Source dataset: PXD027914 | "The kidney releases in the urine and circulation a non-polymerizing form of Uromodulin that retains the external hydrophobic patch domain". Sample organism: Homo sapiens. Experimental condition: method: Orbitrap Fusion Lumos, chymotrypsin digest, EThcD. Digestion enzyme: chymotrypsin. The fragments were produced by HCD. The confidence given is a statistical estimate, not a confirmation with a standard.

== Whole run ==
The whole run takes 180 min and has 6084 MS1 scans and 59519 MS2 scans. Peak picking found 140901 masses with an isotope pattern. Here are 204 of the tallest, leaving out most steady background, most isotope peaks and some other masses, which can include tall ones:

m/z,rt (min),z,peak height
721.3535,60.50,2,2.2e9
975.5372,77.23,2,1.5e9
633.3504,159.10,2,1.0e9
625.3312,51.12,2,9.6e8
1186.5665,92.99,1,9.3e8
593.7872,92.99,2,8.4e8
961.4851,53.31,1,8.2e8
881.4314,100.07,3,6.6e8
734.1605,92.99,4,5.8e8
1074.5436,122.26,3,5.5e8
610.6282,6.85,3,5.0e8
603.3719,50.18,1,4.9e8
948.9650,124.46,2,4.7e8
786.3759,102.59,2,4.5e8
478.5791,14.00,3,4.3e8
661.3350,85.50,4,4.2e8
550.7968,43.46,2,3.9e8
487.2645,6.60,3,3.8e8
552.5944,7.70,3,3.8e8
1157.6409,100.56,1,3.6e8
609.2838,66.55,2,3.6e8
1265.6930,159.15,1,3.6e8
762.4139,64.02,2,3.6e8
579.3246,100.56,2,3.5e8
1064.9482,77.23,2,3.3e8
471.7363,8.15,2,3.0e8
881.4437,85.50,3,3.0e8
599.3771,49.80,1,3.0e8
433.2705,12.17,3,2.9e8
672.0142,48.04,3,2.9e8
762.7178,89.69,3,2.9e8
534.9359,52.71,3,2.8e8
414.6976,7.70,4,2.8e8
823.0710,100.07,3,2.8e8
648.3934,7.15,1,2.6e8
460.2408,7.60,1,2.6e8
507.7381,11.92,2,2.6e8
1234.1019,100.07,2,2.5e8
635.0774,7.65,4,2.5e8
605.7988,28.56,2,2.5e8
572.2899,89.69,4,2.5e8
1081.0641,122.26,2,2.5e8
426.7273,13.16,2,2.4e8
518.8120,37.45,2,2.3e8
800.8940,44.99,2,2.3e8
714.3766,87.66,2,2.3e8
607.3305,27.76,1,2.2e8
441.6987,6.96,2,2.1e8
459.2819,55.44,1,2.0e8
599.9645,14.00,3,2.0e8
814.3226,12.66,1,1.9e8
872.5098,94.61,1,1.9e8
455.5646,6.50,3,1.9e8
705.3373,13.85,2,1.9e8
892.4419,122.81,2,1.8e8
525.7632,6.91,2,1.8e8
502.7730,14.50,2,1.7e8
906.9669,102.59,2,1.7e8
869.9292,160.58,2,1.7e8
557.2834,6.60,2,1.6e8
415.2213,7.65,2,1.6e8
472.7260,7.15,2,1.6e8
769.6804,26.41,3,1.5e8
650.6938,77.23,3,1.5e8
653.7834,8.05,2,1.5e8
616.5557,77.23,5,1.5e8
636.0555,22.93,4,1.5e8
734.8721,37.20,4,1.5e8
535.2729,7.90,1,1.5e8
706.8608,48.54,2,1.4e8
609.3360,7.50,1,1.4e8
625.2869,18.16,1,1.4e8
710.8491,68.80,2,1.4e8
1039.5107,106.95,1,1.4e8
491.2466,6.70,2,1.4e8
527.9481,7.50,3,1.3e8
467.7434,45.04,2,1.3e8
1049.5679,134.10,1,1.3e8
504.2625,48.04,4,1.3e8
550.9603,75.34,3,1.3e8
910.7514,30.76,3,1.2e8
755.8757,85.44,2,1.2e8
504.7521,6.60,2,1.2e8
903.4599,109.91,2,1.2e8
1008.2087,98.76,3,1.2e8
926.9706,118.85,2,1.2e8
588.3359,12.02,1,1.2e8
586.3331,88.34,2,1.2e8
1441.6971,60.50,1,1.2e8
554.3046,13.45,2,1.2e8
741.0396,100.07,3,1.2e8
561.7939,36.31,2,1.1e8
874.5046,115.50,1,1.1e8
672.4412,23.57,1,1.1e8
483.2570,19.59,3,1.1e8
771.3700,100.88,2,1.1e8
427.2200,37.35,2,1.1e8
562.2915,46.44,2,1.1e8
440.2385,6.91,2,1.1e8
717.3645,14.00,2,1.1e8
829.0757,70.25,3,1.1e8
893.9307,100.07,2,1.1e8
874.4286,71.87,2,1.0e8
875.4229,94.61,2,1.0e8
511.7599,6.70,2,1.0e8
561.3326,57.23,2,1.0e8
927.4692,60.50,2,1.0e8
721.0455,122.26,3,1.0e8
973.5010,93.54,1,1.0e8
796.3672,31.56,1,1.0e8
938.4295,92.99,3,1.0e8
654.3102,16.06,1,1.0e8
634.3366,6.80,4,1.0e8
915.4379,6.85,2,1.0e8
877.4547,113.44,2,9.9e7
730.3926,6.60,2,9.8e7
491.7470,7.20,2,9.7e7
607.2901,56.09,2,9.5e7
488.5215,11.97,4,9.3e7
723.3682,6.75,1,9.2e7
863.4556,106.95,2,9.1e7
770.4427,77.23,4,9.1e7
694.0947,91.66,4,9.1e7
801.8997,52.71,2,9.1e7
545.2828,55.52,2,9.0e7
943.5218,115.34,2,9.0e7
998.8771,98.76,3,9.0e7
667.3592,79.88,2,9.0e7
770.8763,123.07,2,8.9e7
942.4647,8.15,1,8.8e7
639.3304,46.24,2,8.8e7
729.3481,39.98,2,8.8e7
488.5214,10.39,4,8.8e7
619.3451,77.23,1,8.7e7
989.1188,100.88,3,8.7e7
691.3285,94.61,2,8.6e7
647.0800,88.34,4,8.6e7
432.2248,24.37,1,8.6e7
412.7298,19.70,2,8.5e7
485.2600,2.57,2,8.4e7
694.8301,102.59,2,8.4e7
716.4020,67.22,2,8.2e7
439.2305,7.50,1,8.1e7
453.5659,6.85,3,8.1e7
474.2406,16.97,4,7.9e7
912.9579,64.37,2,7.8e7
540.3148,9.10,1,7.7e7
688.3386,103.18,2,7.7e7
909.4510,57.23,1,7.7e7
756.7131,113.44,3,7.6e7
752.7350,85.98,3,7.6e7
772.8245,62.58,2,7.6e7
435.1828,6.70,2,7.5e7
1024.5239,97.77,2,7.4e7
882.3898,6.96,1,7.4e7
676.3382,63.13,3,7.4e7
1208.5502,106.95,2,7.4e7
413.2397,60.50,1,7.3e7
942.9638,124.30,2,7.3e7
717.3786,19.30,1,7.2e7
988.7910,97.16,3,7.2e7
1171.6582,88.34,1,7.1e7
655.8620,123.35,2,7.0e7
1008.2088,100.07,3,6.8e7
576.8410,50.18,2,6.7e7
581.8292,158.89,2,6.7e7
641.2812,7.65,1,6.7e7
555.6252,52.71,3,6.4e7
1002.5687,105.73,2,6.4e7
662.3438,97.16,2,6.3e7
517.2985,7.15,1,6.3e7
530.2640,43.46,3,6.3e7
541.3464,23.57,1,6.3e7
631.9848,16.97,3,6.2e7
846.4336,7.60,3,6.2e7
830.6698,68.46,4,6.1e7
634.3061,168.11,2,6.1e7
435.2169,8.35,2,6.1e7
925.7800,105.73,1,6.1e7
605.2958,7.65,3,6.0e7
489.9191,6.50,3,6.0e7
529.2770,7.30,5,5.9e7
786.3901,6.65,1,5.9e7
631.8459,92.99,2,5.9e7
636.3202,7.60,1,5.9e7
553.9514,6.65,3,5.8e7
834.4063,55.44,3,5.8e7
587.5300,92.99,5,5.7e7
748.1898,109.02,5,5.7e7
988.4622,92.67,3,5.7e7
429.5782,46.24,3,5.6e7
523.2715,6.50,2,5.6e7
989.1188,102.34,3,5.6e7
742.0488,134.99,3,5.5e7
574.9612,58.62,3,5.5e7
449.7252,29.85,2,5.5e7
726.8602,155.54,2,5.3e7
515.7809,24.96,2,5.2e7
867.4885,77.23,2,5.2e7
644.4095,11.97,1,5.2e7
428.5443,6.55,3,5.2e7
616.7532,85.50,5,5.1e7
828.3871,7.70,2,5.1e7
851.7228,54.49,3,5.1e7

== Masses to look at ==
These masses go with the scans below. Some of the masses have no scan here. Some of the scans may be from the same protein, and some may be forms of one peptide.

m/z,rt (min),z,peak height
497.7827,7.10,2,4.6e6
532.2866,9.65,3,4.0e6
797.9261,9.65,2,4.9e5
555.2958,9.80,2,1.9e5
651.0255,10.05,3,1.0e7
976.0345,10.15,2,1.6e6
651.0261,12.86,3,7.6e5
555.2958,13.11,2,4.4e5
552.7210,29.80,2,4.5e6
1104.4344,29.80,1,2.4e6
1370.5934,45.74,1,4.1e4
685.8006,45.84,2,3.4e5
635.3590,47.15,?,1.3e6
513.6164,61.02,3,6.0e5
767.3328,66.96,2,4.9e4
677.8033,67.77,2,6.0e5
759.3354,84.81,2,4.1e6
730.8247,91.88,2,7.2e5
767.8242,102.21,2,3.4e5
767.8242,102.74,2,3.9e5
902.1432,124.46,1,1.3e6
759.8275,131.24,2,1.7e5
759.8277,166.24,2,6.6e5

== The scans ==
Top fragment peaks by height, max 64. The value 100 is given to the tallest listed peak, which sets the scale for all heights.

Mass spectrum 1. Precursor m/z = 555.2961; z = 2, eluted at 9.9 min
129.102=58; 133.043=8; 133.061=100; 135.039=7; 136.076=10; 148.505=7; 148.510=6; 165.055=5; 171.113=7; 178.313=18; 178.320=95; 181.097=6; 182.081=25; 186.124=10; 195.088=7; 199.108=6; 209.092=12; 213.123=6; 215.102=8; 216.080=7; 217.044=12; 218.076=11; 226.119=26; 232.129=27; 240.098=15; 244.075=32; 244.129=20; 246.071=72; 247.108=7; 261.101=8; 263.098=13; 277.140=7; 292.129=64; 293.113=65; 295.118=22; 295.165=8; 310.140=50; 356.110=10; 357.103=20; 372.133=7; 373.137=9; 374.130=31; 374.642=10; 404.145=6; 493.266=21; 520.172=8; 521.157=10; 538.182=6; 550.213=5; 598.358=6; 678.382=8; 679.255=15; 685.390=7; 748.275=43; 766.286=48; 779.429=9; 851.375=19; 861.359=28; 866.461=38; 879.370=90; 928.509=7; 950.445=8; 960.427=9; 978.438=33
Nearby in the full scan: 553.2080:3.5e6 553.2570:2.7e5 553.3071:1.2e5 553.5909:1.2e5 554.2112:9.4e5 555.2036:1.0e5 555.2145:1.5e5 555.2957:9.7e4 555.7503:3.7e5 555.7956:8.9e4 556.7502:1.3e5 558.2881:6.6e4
Interpretation: DKSTGKPTLY
Probability correct: 90%
Also possible: nothing close
Source protein: Immunoglobulin mu heavy chain (P0DOX6)
Fragment assignments: y1+ 182.081; y2+ 295.165; y4+ 493.266; y6+ 678.382; y7+ 779.429; y8+ 866.461; b2+ 244.129; b9+ 928.509; b2-H2O+ 226.119; immonium Y 136.076

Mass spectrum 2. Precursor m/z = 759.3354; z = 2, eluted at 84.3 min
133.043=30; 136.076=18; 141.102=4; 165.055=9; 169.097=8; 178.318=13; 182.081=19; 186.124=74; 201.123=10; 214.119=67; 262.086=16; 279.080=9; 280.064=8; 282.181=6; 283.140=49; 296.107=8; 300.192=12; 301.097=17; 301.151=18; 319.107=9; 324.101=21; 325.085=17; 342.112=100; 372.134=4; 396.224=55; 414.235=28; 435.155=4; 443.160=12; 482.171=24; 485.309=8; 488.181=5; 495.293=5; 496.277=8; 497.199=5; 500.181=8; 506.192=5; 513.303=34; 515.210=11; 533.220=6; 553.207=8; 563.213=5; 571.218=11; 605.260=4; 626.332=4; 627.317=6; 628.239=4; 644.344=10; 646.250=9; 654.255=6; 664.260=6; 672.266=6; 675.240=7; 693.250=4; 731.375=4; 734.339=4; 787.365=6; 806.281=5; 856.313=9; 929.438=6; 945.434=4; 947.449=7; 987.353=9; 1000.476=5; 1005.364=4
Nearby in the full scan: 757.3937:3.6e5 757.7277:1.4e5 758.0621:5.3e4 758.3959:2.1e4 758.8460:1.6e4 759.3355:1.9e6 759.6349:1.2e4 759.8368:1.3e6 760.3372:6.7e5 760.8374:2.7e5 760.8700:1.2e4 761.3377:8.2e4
Interpretation: NVSLVMSDTAGTC(cam)Y
Probability correct: 99%
Also possible: nothing close
Source protein: Immunoglobulin mu heavy chain (P0DOX6)
Fragment assignments: y1+ 182.081; y2+ 342.112; y3+ 443.160; y4+ 500.181; y5+ 571.218; y6+ 672.266; y9+ 1005.364; b2+ 214.119; b3+ 301.151; b4+ 414.235; b5+ 513.303; b6+ 644.344; b7+ 731.375; b9+ 947.449; y2-H2O+ 324.101; y4-H2O+ 482.171; y5-H2O+ 553.207; y6-H2O+ 654.255; y8-H2O+ 856.313; y9-H2O+ 987.353; b3-H2O+ 283.140; b4-H2O+ 396.224; b5-H2O+ 495.293; b5-NH3+ 496.277; b6-H2O+ 626.332; b6-NH3+ 627.317; b9-H2O+ 929.438; b10-H2O+ 1000.476; a2+ 186.124; a5+ 485.309; SL internal 201.123; TC(cam) internal 262.086; VSL-H2O internal 282.181; VSL internal 300.192; GTC(cam)-H2O internal 301.097; GTC(cam) internal 319.107; MSDT internal 435.155; immonium C(cam) 133.043; immonium Y 136.076

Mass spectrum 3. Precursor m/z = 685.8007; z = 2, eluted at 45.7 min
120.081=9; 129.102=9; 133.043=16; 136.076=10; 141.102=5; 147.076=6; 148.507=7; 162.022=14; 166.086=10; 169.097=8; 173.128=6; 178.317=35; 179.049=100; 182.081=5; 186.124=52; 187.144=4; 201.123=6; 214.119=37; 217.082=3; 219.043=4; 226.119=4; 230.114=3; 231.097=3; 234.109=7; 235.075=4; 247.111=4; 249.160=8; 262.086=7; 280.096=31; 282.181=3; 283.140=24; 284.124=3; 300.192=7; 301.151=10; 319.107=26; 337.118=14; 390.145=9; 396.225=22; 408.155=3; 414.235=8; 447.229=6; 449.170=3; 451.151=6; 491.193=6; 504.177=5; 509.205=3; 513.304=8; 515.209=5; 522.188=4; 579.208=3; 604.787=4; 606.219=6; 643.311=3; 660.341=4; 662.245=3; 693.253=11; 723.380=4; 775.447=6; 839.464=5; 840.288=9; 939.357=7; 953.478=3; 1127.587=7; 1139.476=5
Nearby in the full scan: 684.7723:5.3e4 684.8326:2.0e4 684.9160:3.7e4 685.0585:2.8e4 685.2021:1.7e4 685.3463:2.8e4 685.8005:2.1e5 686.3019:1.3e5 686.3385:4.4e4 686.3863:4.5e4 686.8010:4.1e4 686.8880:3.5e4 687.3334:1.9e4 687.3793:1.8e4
Against scan 2, this peptide measures about 147.07 Da lighter. Shared peaks include scan 2's b2+, b3+, b4+ and b5+.
Interpretation: NVSLVM(ox)SDTAGTC(cam)
Probability correct: 99%
Also possible: nothing close
Source protein: Immunoglobulin mu heavy chain (P0DOX6)
Fragment assignments: y1+ 179.049; y2+ 280.096; y3+ 337.118; y4+ 408.155; y5+ 509.205; b2+ 214.119; b3+ 301.151; b4+ 414.235; b5+ 513.304; b6+ 660.341; y2-H2O+ 262.086; y3-H2O+ 319.107; y4-H2O+ 390.145; y5-H2O+ 491.193; y6-H2O+ 606.219; y7-H2O+ 693.253; y8-H2O+ 840.288; y9-H2O+ 939.357; y11-H2O+ 1139.476; b3-H2O+ 283.140; b3-NH3+ 284.124; b4-H2O+ 396.225; b6-NH3+ 643.311; a2+ 186.124; SL-CO internal 173.128; SL internal 201.123; DT internal 217.082; TAG internal 230.114; M(ox)S internal 235.075; VM(ox) internal 247.111; VSL-H2O internal 282.181; VSL internal 300.192; SLVM(ox) internal 447.229; VM(ox)SD internal 449.170; M(ox)SDT internal 451.151; immonium C(cam) 133.043

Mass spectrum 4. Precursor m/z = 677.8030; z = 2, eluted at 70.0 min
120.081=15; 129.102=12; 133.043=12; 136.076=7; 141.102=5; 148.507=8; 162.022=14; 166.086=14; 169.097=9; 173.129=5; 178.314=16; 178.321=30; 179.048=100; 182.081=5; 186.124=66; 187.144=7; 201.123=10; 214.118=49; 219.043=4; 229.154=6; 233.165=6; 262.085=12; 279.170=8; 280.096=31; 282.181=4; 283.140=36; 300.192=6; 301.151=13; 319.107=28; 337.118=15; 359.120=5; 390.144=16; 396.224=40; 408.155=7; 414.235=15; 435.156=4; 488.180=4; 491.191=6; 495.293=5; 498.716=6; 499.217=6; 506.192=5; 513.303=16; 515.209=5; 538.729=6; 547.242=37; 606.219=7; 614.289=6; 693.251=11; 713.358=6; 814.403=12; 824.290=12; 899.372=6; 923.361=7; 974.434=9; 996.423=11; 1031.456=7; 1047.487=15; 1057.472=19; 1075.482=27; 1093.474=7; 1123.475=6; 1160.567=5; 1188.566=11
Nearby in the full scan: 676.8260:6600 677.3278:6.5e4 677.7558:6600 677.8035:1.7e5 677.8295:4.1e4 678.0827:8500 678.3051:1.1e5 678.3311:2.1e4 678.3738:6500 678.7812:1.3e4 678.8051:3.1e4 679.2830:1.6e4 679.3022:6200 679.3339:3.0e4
Against scan 3, the neutral mass is about 16.00 Da lighter. The peaks in common include that scan's b2+, b3+, b4+, b5+, y1+, y2+, y3+ and y4+.
Interpretation: NVSLVMSDTAGTC(cam)
Probability correct: 99%
Also possible: nothing close
Source protein: Immunoglobulin mu heavy chain (P0DOX6)
Fragment assignments: y1+ 179.048; y2+ 280.096; y3+ 337.118; y4+ 408.155; b2+ 214.118; b3+ 301.151; b4+ 414.235; b5+ 513.303; y2-H2O+ 262.085; y3-H2O+ 319.107; y4-H2O+ 390.144; y5-H2O+ 491.191; y6-H2O+ 606.219; y7-H2O+ 693.251; y8-H2O+ 824.290; y9-H2O+ 923.361; y11-H2O+ 1123.475; b3-H2O+ 283.140; b4-H2O+ 396.224; b5-H2O+ 495.293; b7-H2O+ 713.358; a2+ 186.124; SL-CO internal 173.129; SL internal 201.123; VSL-H2O internal 282.181; VSL internal 300.192; MSDT internal 435.156; immonium C(cam) 133.043

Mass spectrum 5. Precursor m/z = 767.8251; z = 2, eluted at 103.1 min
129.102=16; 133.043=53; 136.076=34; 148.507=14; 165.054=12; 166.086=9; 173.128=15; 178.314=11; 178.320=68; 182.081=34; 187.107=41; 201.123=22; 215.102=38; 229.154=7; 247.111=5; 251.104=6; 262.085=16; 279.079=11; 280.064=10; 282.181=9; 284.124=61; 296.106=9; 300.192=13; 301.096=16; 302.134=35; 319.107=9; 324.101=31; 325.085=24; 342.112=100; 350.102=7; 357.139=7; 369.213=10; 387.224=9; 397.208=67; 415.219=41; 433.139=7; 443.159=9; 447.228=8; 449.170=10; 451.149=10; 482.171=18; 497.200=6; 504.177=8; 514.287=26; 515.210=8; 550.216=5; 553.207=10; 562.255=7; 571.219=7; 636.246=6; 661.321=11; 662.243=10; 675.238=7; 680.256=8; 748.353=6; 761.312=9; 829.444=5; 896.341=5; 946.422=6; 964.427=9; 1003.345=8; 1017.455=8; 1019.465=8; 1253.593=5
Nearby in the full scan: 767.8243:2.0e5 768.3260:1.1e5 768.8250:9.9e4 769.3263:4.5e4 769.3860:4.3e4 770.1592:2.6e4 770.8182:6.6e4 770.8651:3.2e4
Compared with scan 2, the neutral mass is about 16.98 Da heavier. Shared peaks include scan 2's y1+, y2+, y3+ and y5+. Moved by the same mass: scan 2's b6+ to 661.321, b7+ to 748.353, b9+ to 964.427.
Interpretation: N(deam)VSLVM(ox)SDTAGTC(cam)Y
Probability correct: 98%
Also possible: nothing close
Source protein: Immunoglobulin mu heavy chain (P0DOX6)
Fragment assignments: y1+ 182.081; y2+ 342.112; y3+ 443.159; y5+ 571.219; b2+ 215.102; b3+ 302.134; b4+ 415.219; b5+ 514.287; b6+ 661.321; b7+ 748.353; b9+ 964.427; y2-H2O+ 324.101; y4-H2O+ 482.171; y5-H2O+ 553.207; y9-H2O+ 1003.345; b3-H2O+ 284.124; b4-H2O+ 397.208; b9-H2O+ 946.422; b10-H2O+ 1017.455; a2+ 187.107; a4+ 387.224; SL-CO internal 173.128; SL internal 201.123; VM(ox) internal 247.111; TC(cam) internal 262.085; VSL-H2O internal 282.181; VSL internal 300.192; GTC(cam)-H2O internal 301.096; GTC(cam) internal 319.107; M(ox)SD internal 350.102; SLVM(ox) internal 447.228; VM(ox)SD internal 449.170; M(ox)SDT internal 451.149; immonium C(cam) 133.043; immonium Y 136.076

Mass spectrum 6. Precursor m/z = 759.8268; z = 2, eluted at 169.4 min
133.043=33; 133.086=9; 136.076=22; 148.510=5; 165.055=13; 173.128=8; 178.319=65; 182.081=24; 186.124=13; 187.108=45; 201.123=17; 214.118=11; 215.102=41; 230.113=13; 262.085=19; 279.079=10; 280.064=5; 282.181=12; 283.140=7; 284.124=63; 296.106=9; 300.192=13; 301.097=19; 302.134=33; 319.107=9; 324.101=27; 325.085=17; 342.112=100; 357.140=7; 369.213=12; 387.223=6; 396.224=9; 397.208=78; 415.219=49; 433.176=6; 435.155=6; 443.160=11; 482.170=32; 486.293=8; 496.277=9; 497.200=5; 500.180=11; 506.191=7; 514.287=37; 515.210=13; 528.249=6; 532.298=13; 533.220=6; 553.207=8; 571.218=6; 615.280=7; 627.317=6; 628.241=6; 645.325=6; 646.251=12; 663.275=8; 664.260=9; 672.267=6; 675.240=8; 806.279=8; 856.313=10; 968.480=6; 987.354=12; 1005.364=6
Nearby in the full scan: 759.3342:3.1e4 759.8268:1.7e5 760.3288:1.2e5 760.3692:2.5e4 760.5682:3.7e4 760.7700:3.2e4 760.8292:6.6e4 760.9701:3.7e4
Compared with scan 2, the neutral mass is about 0.98 Da heavier. The peaks in common include that scan's y1+, y2+, y3+, y4+, y5+, y6+ and y9+. Moved by the same mass: that scan's b2+ to 215.102, b3+ to 302.134, b4+ to 415.219, b5+ to 514.287, b6+ to 645.325.
Interpretation: N(deam)VSLVMSDTAGTC(cam)Y
Probability correct: 98%
Also possible: nothing close
Source protein: Immunoglobulin mu heavy chain (P0DOX6)
Fragment assignments: y1+ 182.081; y2+ 342.112; y3+ 443.160; y4+ 500.180; y5+ 571.218; y6+ 672.267; y9+ 1005.364; b2+ 215.102; b3+ 302.134; b4+ 415.219; b5+ 514.287; b6+ 645.325; y2-H2O+ 324.101; y4-H2O+ 482.170; y5-H2O+ 553.207; y8-H2O+ 856.313; y9-H2O+ 987.354; b3-H2O+ 284.124; b4-H2O+ 397.208; b5-H2O+ 496.277; b6-H2O+ 627.317; a2+ 187.108; a4+ 387.223; a5+ 486.293; SL-CO internal 173.128; SL internal 201.123; TAG internal 230.113; TC(cam) internal 262.085; VSL-H2O internal 282.181; VSL internal 300.192; GTC(cam)-H2O internal 301.097; GTC(cam) internal 319.107; VMSD internal 433.176; MSDT internal 435.155; immonium C(cam) 133.043; immonium Y 136.076

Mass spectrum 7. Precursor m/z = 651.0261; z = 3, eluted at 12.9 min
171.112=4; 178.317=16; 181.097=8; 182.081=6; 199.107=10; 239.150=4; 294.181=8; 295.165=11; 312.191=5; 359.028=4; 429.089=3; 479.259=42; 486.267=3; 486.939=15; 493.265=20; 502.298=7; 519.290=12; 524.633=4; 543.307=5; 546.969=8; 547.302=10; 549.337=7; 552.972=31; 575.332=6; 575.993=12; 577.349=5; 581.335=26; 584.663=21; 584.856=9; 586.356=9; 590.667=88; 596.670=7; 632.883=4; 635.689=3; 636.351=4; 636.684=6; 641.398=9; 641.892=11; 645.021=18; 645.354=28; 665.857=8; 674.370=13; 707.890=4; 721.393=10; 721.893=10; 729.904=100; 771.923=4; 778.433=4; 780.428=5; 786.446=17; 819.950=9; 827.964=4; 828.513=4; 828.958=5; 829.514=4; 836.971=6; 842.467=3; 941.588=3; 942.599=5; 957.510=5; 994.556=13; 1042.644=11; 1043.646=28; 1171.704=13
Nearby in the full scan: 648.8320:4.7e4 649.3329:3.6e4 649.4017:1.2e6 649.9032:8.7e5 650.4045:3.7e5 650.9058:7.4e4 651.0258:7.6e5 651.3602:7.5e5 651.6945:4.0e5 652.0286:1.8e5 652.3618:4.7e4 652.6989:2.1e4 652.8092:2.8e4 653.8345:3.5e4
Against scan 1, the neutral mass is about 841.48 Da heavier. The peaks in common include that scan's y1+, y2+ and y4+.
Interpretation: RVTERTVDKSTGKPTLY
Probability correct: 99%
Also possible: nothing close
Source protein: Immunoglobulin mu heavy chain (P0DOX6)
Fragment assignments: y1+ 182.081; y2+ 295.165; y4+ 493.265; y9+ 994.556; b4+ 486.267; b8+ 957.510; b8++ 479.259; b9++ 543.307; b12++ 665.857; b13++ 729.904; b14++ 778.433; b15++ 828.958; b2-NH3+ 239.150; b13-NH3++ 721.393; b15-H2O++ 819.950; precursor-H2O+++ 645.021; precursor-NH3+++ 645.354; PTL-H2O internal 294.181; PTL internal 312.191; b13-NH3++ 13C 721.893

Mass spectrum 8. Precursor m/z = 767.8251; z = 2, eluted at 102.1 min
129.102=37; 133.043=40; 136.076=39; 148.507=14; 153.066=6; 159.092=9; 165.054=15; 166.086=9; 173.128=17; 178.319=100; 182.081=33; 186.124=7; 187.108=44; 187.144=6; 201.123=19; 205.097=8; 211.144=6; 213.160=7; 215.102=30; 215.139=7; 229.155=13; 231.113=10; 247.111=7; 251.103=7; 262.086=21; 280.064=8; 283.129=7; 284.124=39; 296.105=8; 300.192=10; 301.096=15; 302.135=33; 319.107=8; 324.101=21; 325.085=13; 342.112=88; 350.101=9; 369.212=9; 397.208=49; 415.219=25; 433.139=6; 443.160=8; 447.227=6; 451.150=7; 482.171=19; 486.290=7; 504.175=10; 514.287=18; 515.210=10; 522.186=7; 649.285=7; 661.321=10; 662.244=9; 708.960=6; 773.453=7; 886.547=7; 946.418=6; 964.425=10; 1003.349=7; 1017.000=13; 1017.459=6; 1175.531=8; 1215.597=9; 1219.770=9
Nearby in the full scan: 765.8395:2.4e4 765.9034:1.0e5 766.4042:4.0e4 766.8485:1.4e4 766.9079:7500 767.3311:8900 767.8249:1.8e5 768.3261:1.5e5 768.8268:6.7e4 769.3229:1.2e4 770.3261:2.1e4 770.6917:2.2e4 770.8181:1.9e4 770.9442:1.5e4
Same precursor as scan 5. Recurring here: scan 5's b3+, b4+, b5+, b6+, b9+, y1+, y2+ and y3+.
Interpretation: N(deam)VSLVM(ox)SDTAGTC(cam)Y
Probability correct: 98%
Also possible: nothing close
Source protein: Immunoglobulin mu heavy chain (P0DOX6)
Fragment assignments: y1+ 182.081; y2+ 342.112; y3+ 443.160; b2+ 215.102; b3+ 302.135; b4+ 415.219; b5+ 514.287; b6+ 661.321; b9+ 964.425; y2-H2O+ 324.101; y4-H2O+ 482.171; y9-H2O+ 1003.349; b3-H2O+ 284.124; b4-H2O+ 397.208; b9-H2O+ 946.418; b10-H2O+ 1017.459; b12-H2O+ 1175.531; a2+ 187.108; a5+ 486.290; SL-CO internal 173.128; SL internal 201.123; LV internal 213.160; VM(ox) internal 247.111; TC(cam) internal 262.086; VSL internal 300.192; GTC(cam)-H2O internal 301.096; GTC(cam) internal 319.107; M(ox)SD internal 350.101; SLVM(ox) internal 447.227; M(ox)SDT internal 451.150; immonium C(cam) 133.043; immonium Y 136.076

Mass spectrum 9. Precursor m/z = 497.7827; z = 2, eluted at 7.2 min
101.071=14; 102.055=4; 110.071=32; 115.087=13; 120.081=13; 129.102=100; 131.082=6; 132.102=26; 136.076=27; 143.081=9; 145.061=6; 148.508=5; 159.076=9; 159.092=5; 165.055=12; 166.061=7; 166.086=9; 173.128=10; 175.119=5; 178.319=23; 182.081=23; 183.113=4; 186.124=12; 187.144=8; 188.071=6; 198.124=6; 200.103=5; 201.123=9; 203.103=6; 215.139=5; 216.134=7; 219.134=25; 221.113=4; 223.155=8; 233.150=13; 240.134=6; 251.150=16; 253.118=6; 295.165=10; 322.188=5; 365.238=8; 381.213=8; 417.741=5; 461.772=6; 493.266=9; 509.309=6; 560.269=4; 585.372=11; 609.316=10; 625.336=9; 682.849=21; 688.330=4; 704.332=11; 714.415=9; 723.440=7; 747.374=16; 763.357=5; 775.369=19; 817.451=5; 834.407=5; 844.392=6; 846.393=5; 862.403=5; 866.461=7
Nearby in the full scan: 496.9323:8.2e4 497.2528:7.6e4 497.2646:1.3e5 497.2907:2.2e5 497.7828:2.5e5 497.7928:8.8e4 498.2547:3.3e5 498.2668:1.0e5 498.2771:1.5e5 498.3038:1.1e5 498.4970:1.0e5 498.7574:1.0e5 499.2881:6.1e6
Relative to scan 1, this peptide measures about 115.03 Da lighter. Recurring here: that scan's y1+, y2+, y4+ and y8+.
Interpretation: KSTGKPTLY
Probability correct: 90%
Also possible: nothing close
Source protein: Immunoglobulin mu heavy chain (P0DOX6)
Fragment assignments: y1+ 182.081; y2+ 295.165; y4+ 493.266; y8+ 866.461; b2+ 216.134; y7-H2O++ 381.213; b2-H2O+ 198.124; immonium Y 136.076

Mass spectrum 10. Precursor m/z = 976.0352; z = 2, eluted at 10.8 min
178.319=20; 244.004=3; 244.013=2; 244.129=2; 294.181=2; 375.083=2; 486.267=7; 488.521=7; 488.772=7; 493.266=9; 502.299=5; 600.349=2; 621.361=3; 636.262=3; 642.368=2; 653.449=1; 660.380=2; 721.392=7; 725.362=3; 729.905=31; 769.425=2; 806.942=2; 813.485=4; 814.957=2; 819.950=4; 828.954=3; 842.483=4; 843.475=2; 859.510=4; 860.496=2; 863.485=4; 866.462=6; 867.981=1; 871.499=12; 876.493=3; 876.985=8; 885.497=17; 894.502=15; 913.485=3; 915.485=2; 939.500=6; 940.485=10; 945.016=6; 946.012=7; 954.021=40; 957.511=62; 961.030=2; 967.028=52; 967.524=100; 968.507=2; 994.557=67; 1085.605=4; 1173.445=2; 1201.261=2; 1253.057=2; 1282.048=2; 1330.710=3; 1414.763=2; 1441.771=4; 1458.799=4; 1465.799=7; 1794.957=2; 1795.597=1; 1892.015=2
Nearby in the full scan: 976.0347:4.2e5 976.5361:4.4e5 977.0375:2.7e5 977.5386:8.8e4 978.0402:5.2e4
The same neutral mass as scan 7, in a different charge state, but 2 min earlier. Recurring here: that scan's b4+, b8+, b13++, b15++, y4+ and y9+.
Interpretation: RVTERTVDKSTGKPTLY
Probability correct: 99%
Also possible: nothing close
Source protein: Immunoglobulin mu heavy chain (P0DOX6)
Fragment assignments: y4+ 493.266; y5+ 621.361; y8+ 866.462; y9+ 994.557; y13+ 1465.799; y16+ 1794.957; b4+ 486.267; b5+ 642.368; b7+ 842.483; b8+ 957.511; b9+ 1085.605; b12+ 1330.710; b13+ 1458.799; b13++ 729.905; b15++ 828.954; b16++ 885.497; y9-H2O++ 488.772; b8-H2O+ 939.500; b8-NH3+ 940.485; b13-NH3+ 1441.771; b13-NH3++ 721.392; b14-H2O++ 769.425; b15-H2O++ 819.950; b16-H2O++ 876.493; b16-NH3++ 876.985; precursor-H2O++ 967.028; precursor-NH3++ 967.524; DK internal 244.129

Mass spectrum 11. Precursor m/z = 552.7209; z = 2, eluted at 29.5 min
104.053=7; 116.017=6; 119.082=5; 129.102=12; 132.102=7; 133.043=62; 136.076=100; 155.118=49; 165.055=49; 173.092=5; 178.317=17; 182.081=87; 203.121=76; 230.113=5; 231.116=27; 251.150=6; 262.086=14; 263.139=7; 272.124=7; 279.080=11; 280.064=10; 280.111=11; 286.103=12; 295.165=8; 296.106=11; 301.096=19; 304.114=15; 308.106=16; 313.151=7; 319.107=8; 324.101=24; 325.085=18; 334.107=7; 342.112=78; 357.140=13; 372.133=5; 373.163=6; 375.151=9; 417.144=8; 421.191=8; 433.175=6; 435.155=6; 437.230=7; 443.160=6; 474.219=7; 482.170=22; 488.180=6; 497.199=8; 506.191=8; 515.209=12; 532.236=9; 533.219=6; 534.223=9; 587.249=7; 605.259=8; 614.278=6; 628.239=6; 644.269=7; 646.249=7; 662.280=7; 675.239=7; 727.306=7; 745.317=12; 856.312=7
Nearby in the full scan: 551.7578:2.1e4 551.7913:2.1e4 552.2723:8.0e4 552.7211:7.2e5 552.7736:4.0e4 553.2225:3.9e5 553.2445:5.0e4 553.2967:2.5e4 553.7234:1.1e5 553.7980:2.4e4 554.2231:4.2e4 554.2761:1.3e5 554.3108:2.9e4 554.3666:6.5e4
Against scan 2, the neutral mass is about 413.23 Da lighter. The peaks in common include that scan's y1+, y2+ and y3+. Moved by the same mass: scan 2's b6+ to 231.116 (b2+ here), b9+ to 534.223 (b5+ here).
Interpretation: VMSDTAGTC(cam)Y
Probability correct: 99%
Also possible: nothing close
Source protein: Immunoglobulin mu heavy chain (P0DOX6)
Fragment assignments: y1+ 182.081; y2+ 342.112; y3+ 443.160; b2+ 231.116; b4+ 433.175; b5+ 534.223; b6+ 605.259; b7+ 662.280; y2-H2O+ 324.101; y4-H2O+ 482.170; y8-H2O+ 856.312; b6-H2O+ 587.249; b7-H2O+ 644.269; b8-H2O+ 745.317; a2+ 203.121; TA internal 173.092; TAG internal 230.113; TC(cam) internal 262.086; SDT-H2O internal 286.103; GTC(cam)-H2O internal 301.096; SDT internal 304.114; GTC(cam) internal 319.107; MSD internal 334.107; SDTA internal 375.151; MSDT internal 435.155; immonium M 104.053; immonium C(cam) 133.043; immonium Y 136.076

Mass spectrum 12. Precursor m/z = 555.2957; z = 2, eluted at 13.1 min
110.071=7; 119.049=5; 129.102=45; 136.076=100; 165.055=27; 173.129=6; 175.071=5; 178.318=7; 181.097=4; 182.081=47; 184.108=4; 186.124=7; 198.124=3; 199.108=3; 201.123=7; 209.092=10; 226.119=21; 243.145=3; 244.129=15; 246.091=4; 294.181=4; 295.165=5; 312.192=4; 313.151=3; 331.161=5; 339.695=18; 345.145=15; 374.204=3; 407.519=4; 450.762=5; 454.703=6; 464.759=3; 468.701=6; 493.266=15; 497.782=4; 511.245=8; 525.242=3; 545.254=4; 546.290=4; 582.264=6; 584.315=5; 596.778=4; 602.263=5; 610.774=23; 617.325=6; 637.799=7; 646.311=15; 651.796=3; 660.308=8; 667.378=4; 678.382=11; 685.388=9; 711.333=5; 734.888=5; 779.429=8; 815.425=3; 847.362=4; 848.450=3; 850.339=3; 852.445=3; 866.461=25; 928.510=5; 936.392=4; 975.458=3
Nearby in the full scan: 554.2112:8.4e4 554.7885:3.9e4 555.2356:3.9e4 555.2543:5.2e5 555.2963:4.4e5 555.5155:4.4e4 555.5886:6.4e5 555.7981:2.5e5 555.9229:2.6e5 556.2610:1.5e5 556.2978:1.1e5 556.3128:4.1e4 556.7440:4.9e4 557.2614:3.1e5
Same precursor as scan 1, but 3 min later. The peaks in common include that scan's b2+, b9+, y1+, y2+, y4+, y6+, y7+ and y8+.
Interpretation: DKSTGKPTLY
Probability correct: 99%
Also possible: nothing close
Source protein: Immunoglobulin mu heavy chain (P0DOX6)
Fragment assignments: y1+ 182.081; y2+ 295.165; y4+ 493.266; y6+ 678.382; y6++ 339.695; y7+ 779.429; y8+ 866.461; y9++ 497.782; b2+ 244.129; b3+ 331.161; b6+ 617.325; b8+ 815.425; b9+ 928.510; b9++ 464.759; y8-H2O+ 848.450; b2-H2O+ 226.119; b3-H2O+ 313.151; precursor-H2O++ 546.290; PT-H2O internal 181.097; GK internal 186.124; PT internal 199.108; PTL-H2O internal 294.181; PTL internal 312.192; KSTG internal 374.204; immonium Y 136.076

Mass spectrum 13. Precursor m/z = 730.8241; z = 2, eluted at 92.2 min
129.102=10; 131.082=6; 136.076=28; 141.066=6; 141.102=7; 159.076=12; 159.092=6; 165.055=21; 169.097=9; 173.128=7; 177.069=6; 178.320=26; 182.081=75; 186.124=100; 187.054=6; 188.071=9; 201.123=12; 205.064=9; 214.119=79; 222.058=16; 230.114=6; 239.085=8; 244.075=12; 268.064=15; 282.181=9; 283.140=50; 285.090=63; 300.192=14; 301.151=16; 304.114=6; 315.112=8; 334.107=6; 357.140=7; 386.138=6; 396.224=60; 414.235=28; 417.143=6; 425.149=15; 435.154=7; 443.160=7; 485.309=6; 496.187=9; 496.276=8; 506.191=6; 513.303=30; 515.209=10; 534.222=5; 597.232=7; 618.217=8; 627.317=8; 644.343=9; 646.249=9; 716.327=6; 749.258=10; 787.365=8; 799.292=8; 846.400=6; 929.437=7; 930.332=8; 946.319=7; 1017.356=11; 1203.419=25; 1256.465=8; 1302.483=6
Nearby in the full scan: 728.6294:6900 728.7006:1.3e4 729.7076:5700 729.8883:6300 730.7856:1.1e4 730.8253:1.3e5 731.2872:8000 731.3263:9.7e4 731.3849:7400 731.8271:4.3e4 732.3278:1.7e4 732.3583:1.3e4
Relative to scan 2, this peptide measures about 57.02 Da lighter. Recurring here: that scan's b2+, b3+, b4+, b5+, b6+ and y1+. Moved by the same mass: that scan's y2+ to 285.090, y3+ to 386.138, y4+ to 443.160.
Interpretation: NVSLVMSDTAGTCY
Probability correct: 99%
Also possible: nothing close
Source protein: Immunoglobulin mu heavy chain (P0DOX6)
Fragment assignments: y1+ 182.081; y2+ 285.090; y3+ 386.138; y4+ 443.160; b2+ 214.119; b3+ 301.151; b4+ 414.235; b5+ 513.303; b6+ 644.343; b8+ 846.400; y4-H2O+ 425.149; y5-H2O+ 496.187; y6-H2O+ 597.232; y8-H2O+ 799.292; y9-H2O+ 930.332; b3-H2O+ 283.140; b4-H2O+ 396.224; b5-NH3+ 496.276; b6-NH3+ 627.317; b9-H2O+ 929.437; a2+ 186.124; a5+ 485.309; GT-CO internal 131.082; GT-H2O internal 141.066; GT internal 159.076; SL-CO internal 173.128; TC-CO internal 177.069; TC-H2O internal 187.054; SL internal 201.123; TC internal 205.064; TAG internal 230.114; VSL-H2O internal 282.181; VSL internal 300.192; SDT internal 304.114; MSD internal 334.107; MSDT internal 435.154; immonium Y 136.076

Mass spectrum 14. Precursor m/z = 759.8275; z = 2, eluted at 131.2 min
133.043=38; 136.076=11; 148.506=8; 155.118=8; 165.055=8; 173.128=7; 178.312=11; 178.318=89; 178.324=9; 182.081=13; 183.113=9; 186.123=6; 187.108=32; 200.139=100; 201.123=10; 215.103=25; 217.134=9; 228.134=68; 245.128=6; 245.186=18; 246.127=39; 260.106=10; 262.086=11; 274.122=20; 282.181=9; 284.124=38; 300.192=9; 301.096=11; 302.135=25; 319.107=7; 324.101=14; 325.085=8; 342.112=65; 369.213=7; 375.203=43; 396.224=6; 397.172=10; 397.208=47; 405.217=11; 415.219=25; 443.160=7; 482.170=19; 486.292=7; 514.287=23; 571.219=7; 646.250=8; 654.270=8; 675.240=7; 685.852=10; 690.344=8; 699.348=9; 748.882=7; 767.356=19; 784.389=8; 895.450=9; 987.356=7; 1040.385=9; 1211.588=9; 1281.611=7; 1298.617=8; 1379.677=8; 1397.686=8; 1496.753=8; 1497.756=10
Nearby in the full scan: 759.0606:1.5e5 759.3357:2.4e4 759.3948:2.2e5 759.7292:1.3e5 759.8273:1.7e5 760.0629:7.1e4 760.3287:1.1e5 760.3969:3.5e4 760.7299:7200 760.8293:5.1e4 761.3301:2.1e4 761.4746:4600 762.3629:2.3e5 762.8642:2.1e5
Same precursor as scan 6, but 38 min earlier. The peaks in common include scan 6's b2+, b3+, b4+, b5+, y1+, y2+, y3+ and y5+.
Interpretation: N(deam)VSLVMSDTAGTC(cam)Y
Probability correct: 98%
Also possible: nothing close
Source protein: Immunoglobulin mu heavy chain (P0DOX6)
Fragment assignments: y1+ 182.081; y2+ 342.112; y3+ 443.160; y5+ 571.219; b2+ 215.103; b3+ 302.135; b4+ 415.219; b5+ 514.287; y2-H2O+ 324.101; y4-H2O+ 482.170; y9-H2O+ 987.356; b3-H2O+ 284.124; b4-H2O+ 397.208; a2+ 187.108; a5+ 486.292; VSL-H2O internal 282.181; VSL internal 300.192; GTC(cam)-H2O internal 301.096; GTC(cam) internal 319.107; immonium C(cam) 133.043; immonium Y 136.076

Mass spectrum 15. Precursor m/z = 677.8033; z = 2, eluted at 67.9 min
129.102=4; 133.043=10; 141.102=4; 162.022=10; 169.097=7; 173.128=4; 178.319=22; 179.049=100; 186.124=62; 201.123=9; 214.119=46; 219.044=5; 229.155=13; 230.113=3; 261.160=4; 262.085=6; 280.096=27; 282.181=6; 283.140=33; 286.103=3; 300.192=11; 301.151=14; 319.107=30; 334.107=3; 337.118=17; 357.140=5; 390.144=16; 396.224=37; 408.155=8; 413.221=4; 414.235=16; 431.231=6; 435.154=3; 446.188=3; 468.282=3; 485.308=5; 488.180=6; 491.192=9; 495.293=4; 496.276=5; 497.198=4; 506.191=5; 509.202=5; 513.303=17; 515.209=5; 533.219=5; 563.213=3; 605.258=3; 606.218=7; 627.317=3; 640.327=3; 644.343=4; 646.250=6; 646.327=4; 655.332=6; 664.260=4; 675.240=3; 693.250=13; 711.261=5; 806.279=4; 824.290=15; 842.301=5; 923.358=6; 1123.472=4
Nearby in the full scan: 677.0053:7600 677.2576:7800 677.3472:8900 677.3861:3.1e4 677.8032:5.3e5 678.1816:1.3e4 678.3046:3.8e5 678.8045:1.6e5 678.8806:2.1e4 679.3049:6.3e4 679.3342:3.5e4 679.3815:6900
Same precursor as scan 4, but 2 min earlier. Shared peaks include scan 4's b2+, b3+, b4+, b5+, y1+, y2+, y3+ and y4+.
Interpretation: NVSLVMSDTAGTC(cam)
Probability correct: 99%
Also possible: nothing close
Source protein: Immunoglobulin mu heavy chain (P0DOX6)
Fragment assignments: y1+ 179.049; y2+ 280.096; y3+ 337.118; y4+ 408.155; y5+ 509.202; y7+ 711.261; y8+ 842.301; b2+ 214.119; b3+ 301.151; b4+ 414.235; b5+ 513.303; b6+ 644.343; y2-H2O+ 262.085; y3-H2O+ 319.107; y4-H2O+ 390.144; y5-H2O+ 491.192; y6-H2O+ 606.218; y7-H2O+ 693.250; y8-H2O+ 824.290; y9-H2O+ 923.358; y11-H2O+ 1123.472; b3-H2O+ 283.140; b4-H2O+ 396.224; b5-H2O+ 495.293; b5-NH3+ 496.276; b6-NH3+ 627.317; a2+ 186.124; a5+ 485.308; SL-CO internal 173.128; SL internal 201.123; TAG internal 230.113; VSL-H2O internal 282.181; VSL internal 300.192; MSD internal 334.107; SLVM internal 431.231; MSDT internal 435.154; immonium C(cam) 133.043

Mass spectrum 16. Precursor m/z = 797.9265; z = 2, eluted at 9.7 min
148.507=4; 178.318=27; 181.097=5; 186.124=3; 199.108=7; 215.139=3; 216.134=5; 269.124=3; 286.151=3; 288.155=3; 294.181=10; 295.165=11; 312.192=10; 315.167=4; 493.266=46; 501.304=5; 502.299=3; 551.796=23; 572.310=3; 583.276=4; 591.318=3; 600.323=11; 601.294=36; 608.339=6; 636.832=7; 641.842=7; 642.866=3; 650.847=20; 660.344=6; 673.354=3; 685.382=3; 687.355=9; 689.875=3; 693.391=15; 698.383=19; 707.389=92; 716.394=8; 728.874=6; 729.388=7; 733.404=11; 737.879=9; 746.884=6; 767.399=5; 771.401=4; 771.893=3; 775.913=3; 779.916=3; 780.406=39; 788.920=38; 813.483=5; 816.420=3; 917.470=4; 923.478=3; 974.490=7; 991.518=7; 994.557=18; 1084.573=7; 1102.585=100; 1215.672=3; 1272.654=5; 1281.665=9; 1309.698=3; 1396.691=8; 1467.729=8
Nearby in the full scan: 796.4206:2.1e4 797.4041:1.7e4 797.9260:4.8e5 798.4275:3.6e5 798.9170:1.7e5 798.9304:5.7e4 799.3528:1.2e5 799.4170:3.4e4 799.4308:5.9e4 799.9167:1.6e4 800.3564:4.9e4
Relative to scan 10, this peptide measures about 356.22 Da lighter. Recurring here: that scan's y4+ and y9+. Moved by the same mass: scan 10's b5+ to 286.151 (b2+ here), b8+ to 601.294 (b5+ here), b9+ to 729.388 (b6+ here), b12+ to 974.490 (b9+ here), b13+ to 1102.585 (b10+ here).
Interpretation: ERTVDKSTGKPTLY
Probability correct: 99%
Also possible: nothing close
Source protein: Immunoglobulin mu heavy chain (P0DOX6)
Fragment assignments: y2+ 295.165; y4+ 493.266; y9+ 994.557; y12+ 1309.698; y13++ 733.404; b2+ 286.151; b5+ 601.294; b6+ 729.388; b7+ 816.420; b8+ 917.470; b9+ 974.490; b10+ 1102.585; b10++ 551.796; b11++ 600.323; b12++ 650.847; b13++ 707.389; b2-NH3+ 269.124; b10-H2O+ 1084.573; b11-H2O++ 591.318; b12-H2O++ 641.842; b13-H2O++ 698.383; precursor-H2O++ 788.920; PT-H2O internal 181.097; GK internal 186.124; PT internal 199.108; TL internal 215.139; KS internal 216.134; PTL-H2O internal 294.181; PTL internal 312.192

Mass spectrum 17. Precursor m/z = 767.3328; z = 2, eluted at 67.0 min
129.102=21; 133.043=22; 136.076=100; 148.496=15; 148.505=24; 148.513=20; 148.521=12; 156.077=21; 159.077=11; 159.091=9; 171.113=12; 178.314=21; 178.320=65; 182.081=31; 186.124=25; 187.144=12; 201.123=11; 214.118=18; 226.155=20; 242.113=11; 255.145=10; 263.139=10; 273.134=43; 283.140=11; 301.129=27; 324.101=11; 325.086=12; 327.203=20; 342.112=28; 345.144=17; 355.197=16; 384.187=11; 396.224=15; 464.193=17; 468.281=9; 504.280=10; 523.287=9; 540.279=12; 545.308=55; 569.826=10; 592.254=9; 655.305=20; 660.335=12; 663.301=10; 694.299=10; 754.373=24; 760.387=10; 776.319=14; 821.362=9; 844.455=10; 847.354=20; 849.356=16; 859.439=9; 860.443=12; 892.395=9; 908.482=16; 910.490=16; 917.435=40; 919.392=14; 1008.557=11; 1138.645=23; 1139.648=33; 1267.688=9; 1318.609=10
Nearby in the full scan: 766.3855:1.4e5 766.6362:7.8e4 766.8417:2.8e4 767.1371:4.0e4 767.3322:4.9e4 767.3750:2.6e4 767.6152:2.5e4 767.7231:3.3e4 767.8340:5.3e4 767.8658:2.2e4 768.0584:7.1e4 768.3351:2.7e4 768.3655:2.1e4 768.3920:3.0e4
Against scan 5, the neutral mass is about 0.98 Da lighter. The peaks in common include that scan's y1+ and y2+. Moved by the same mass: scan 5's b2+ to 214.118, b6+ to 660.335.
Interpretation: NVSLVM(ox)SDTAGTC(cam)Y
Probability correct: 90%
Also possible: nothing close
Source protein: Immunoglobulin mu heavy chain (P0DOX6)
Fragment assignments: y1+ 182.081; y2+ 342.112; b2+ 214.118; b6+ 660.335; y2-H2O+ 324.101; b3-H2O+ 283.140; b4-H2O+ 396.224; a2+ 186.124; immonium C(cam) 133.043; immonium Y 136.076

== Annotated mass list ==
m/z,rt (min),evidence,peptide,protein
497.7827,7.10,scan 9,KSTGKPTLY,Immunoglobulin mu heavy chain (P0DOX6)
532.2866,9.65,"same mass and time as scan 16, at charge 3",ERTVDKSTGKPTLY,Immunoglobulin mu heavy chain (P0DOX6)
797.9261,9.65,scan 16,ERTVDKSTGKPTLY,Immunoglobulin mu heavy chain (P0DOX6)
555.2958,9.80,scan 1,DKSTGKPTLY,Immunoglobulin mu heavy chain (P0DOX6)
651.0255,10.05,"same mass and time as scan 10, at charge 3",RVTERTVDKSTGKPTLY,Immunoglobulin mu heavy chain (P0DOX6)
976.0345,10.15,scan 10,RVTERTVDKSTGKPTLY,Immunoglobulin mu heavy chain (P0DOX6)
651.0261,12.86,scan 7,RVTERTVDKSTGKPTLY,Immunoglobulin mu heavy chain (P0DOX6)
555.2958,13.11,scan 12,DKSTGKPTLY,Immunoglobulin mu heavy chain (P0DOX6)
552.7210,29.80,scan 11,VMSDTAGTC(cam)Y,Immunoglobulin mu heavy chain (P0DOX6)
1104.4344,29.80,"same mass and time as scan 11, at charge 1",VMSDTAGTC(cam)Y,Immunoglobulin mu heavy chain (P0DOX6)
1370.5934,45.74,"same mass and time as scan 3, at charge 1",NVSLVM(ox)SDTAGTC(cam),Immunoglobulin mu heavy chain (P0DOX6)
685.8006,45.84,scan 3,NVSLVM(ox)SDTAGTC(cam),Immunoglobulin mu heavy chain (P0DOX6)
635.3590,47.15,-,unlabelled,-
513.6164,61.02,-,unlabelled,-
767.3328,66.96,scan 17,NVSLVM(ox)SDTAGTC(cam)Y,Immunoglobulin mu heavy chain (P0DOX6)
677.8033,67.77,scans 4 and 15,NVSLVMSDTAGTC(cam),Immunoglobulin mu heavy chain (P0DOX6)
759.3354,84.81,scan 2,NVSLVMSDTAGTC(cam)Y,Immunoglobulin mu heavy chain (P0DOX6)
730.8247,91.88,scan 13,NVSLVMSDTAGTCY,Immunoglobulin mu heavy chain (P0DOX6)
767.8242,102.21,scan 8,N(deam)VSLVM(ox)SDTAGTC(cam)Y,Immunoglobulin mu heavy chain (P0DOX6)
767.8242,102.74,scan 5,N(deam)VSLVM(ox)SDTAGTC(cam)Y,Immunoglobulin mu heavy chain (P0DOX6)
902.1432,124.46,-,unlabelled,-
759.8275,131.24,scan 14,N(deam)VSLVMSDTAGTC(cam)Y,Immunoglobulin mu heavy chain (P0DOX6)
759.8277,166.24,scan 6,N(deam)VSLVMSDTAGTC(cam)Y,Immunoglobulin mu heavy chain (P0DOX6)

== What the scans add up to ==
- Scans 1, 2, 3, 4, 5, 6, 7, 8, 9, 10, 11, 12, 13, 14, 15, 16 and 17: 7 peptides of Immunoglobulin mu heavy chain (P0DOX6). These scans cover residues 546-576 of its 576 residues.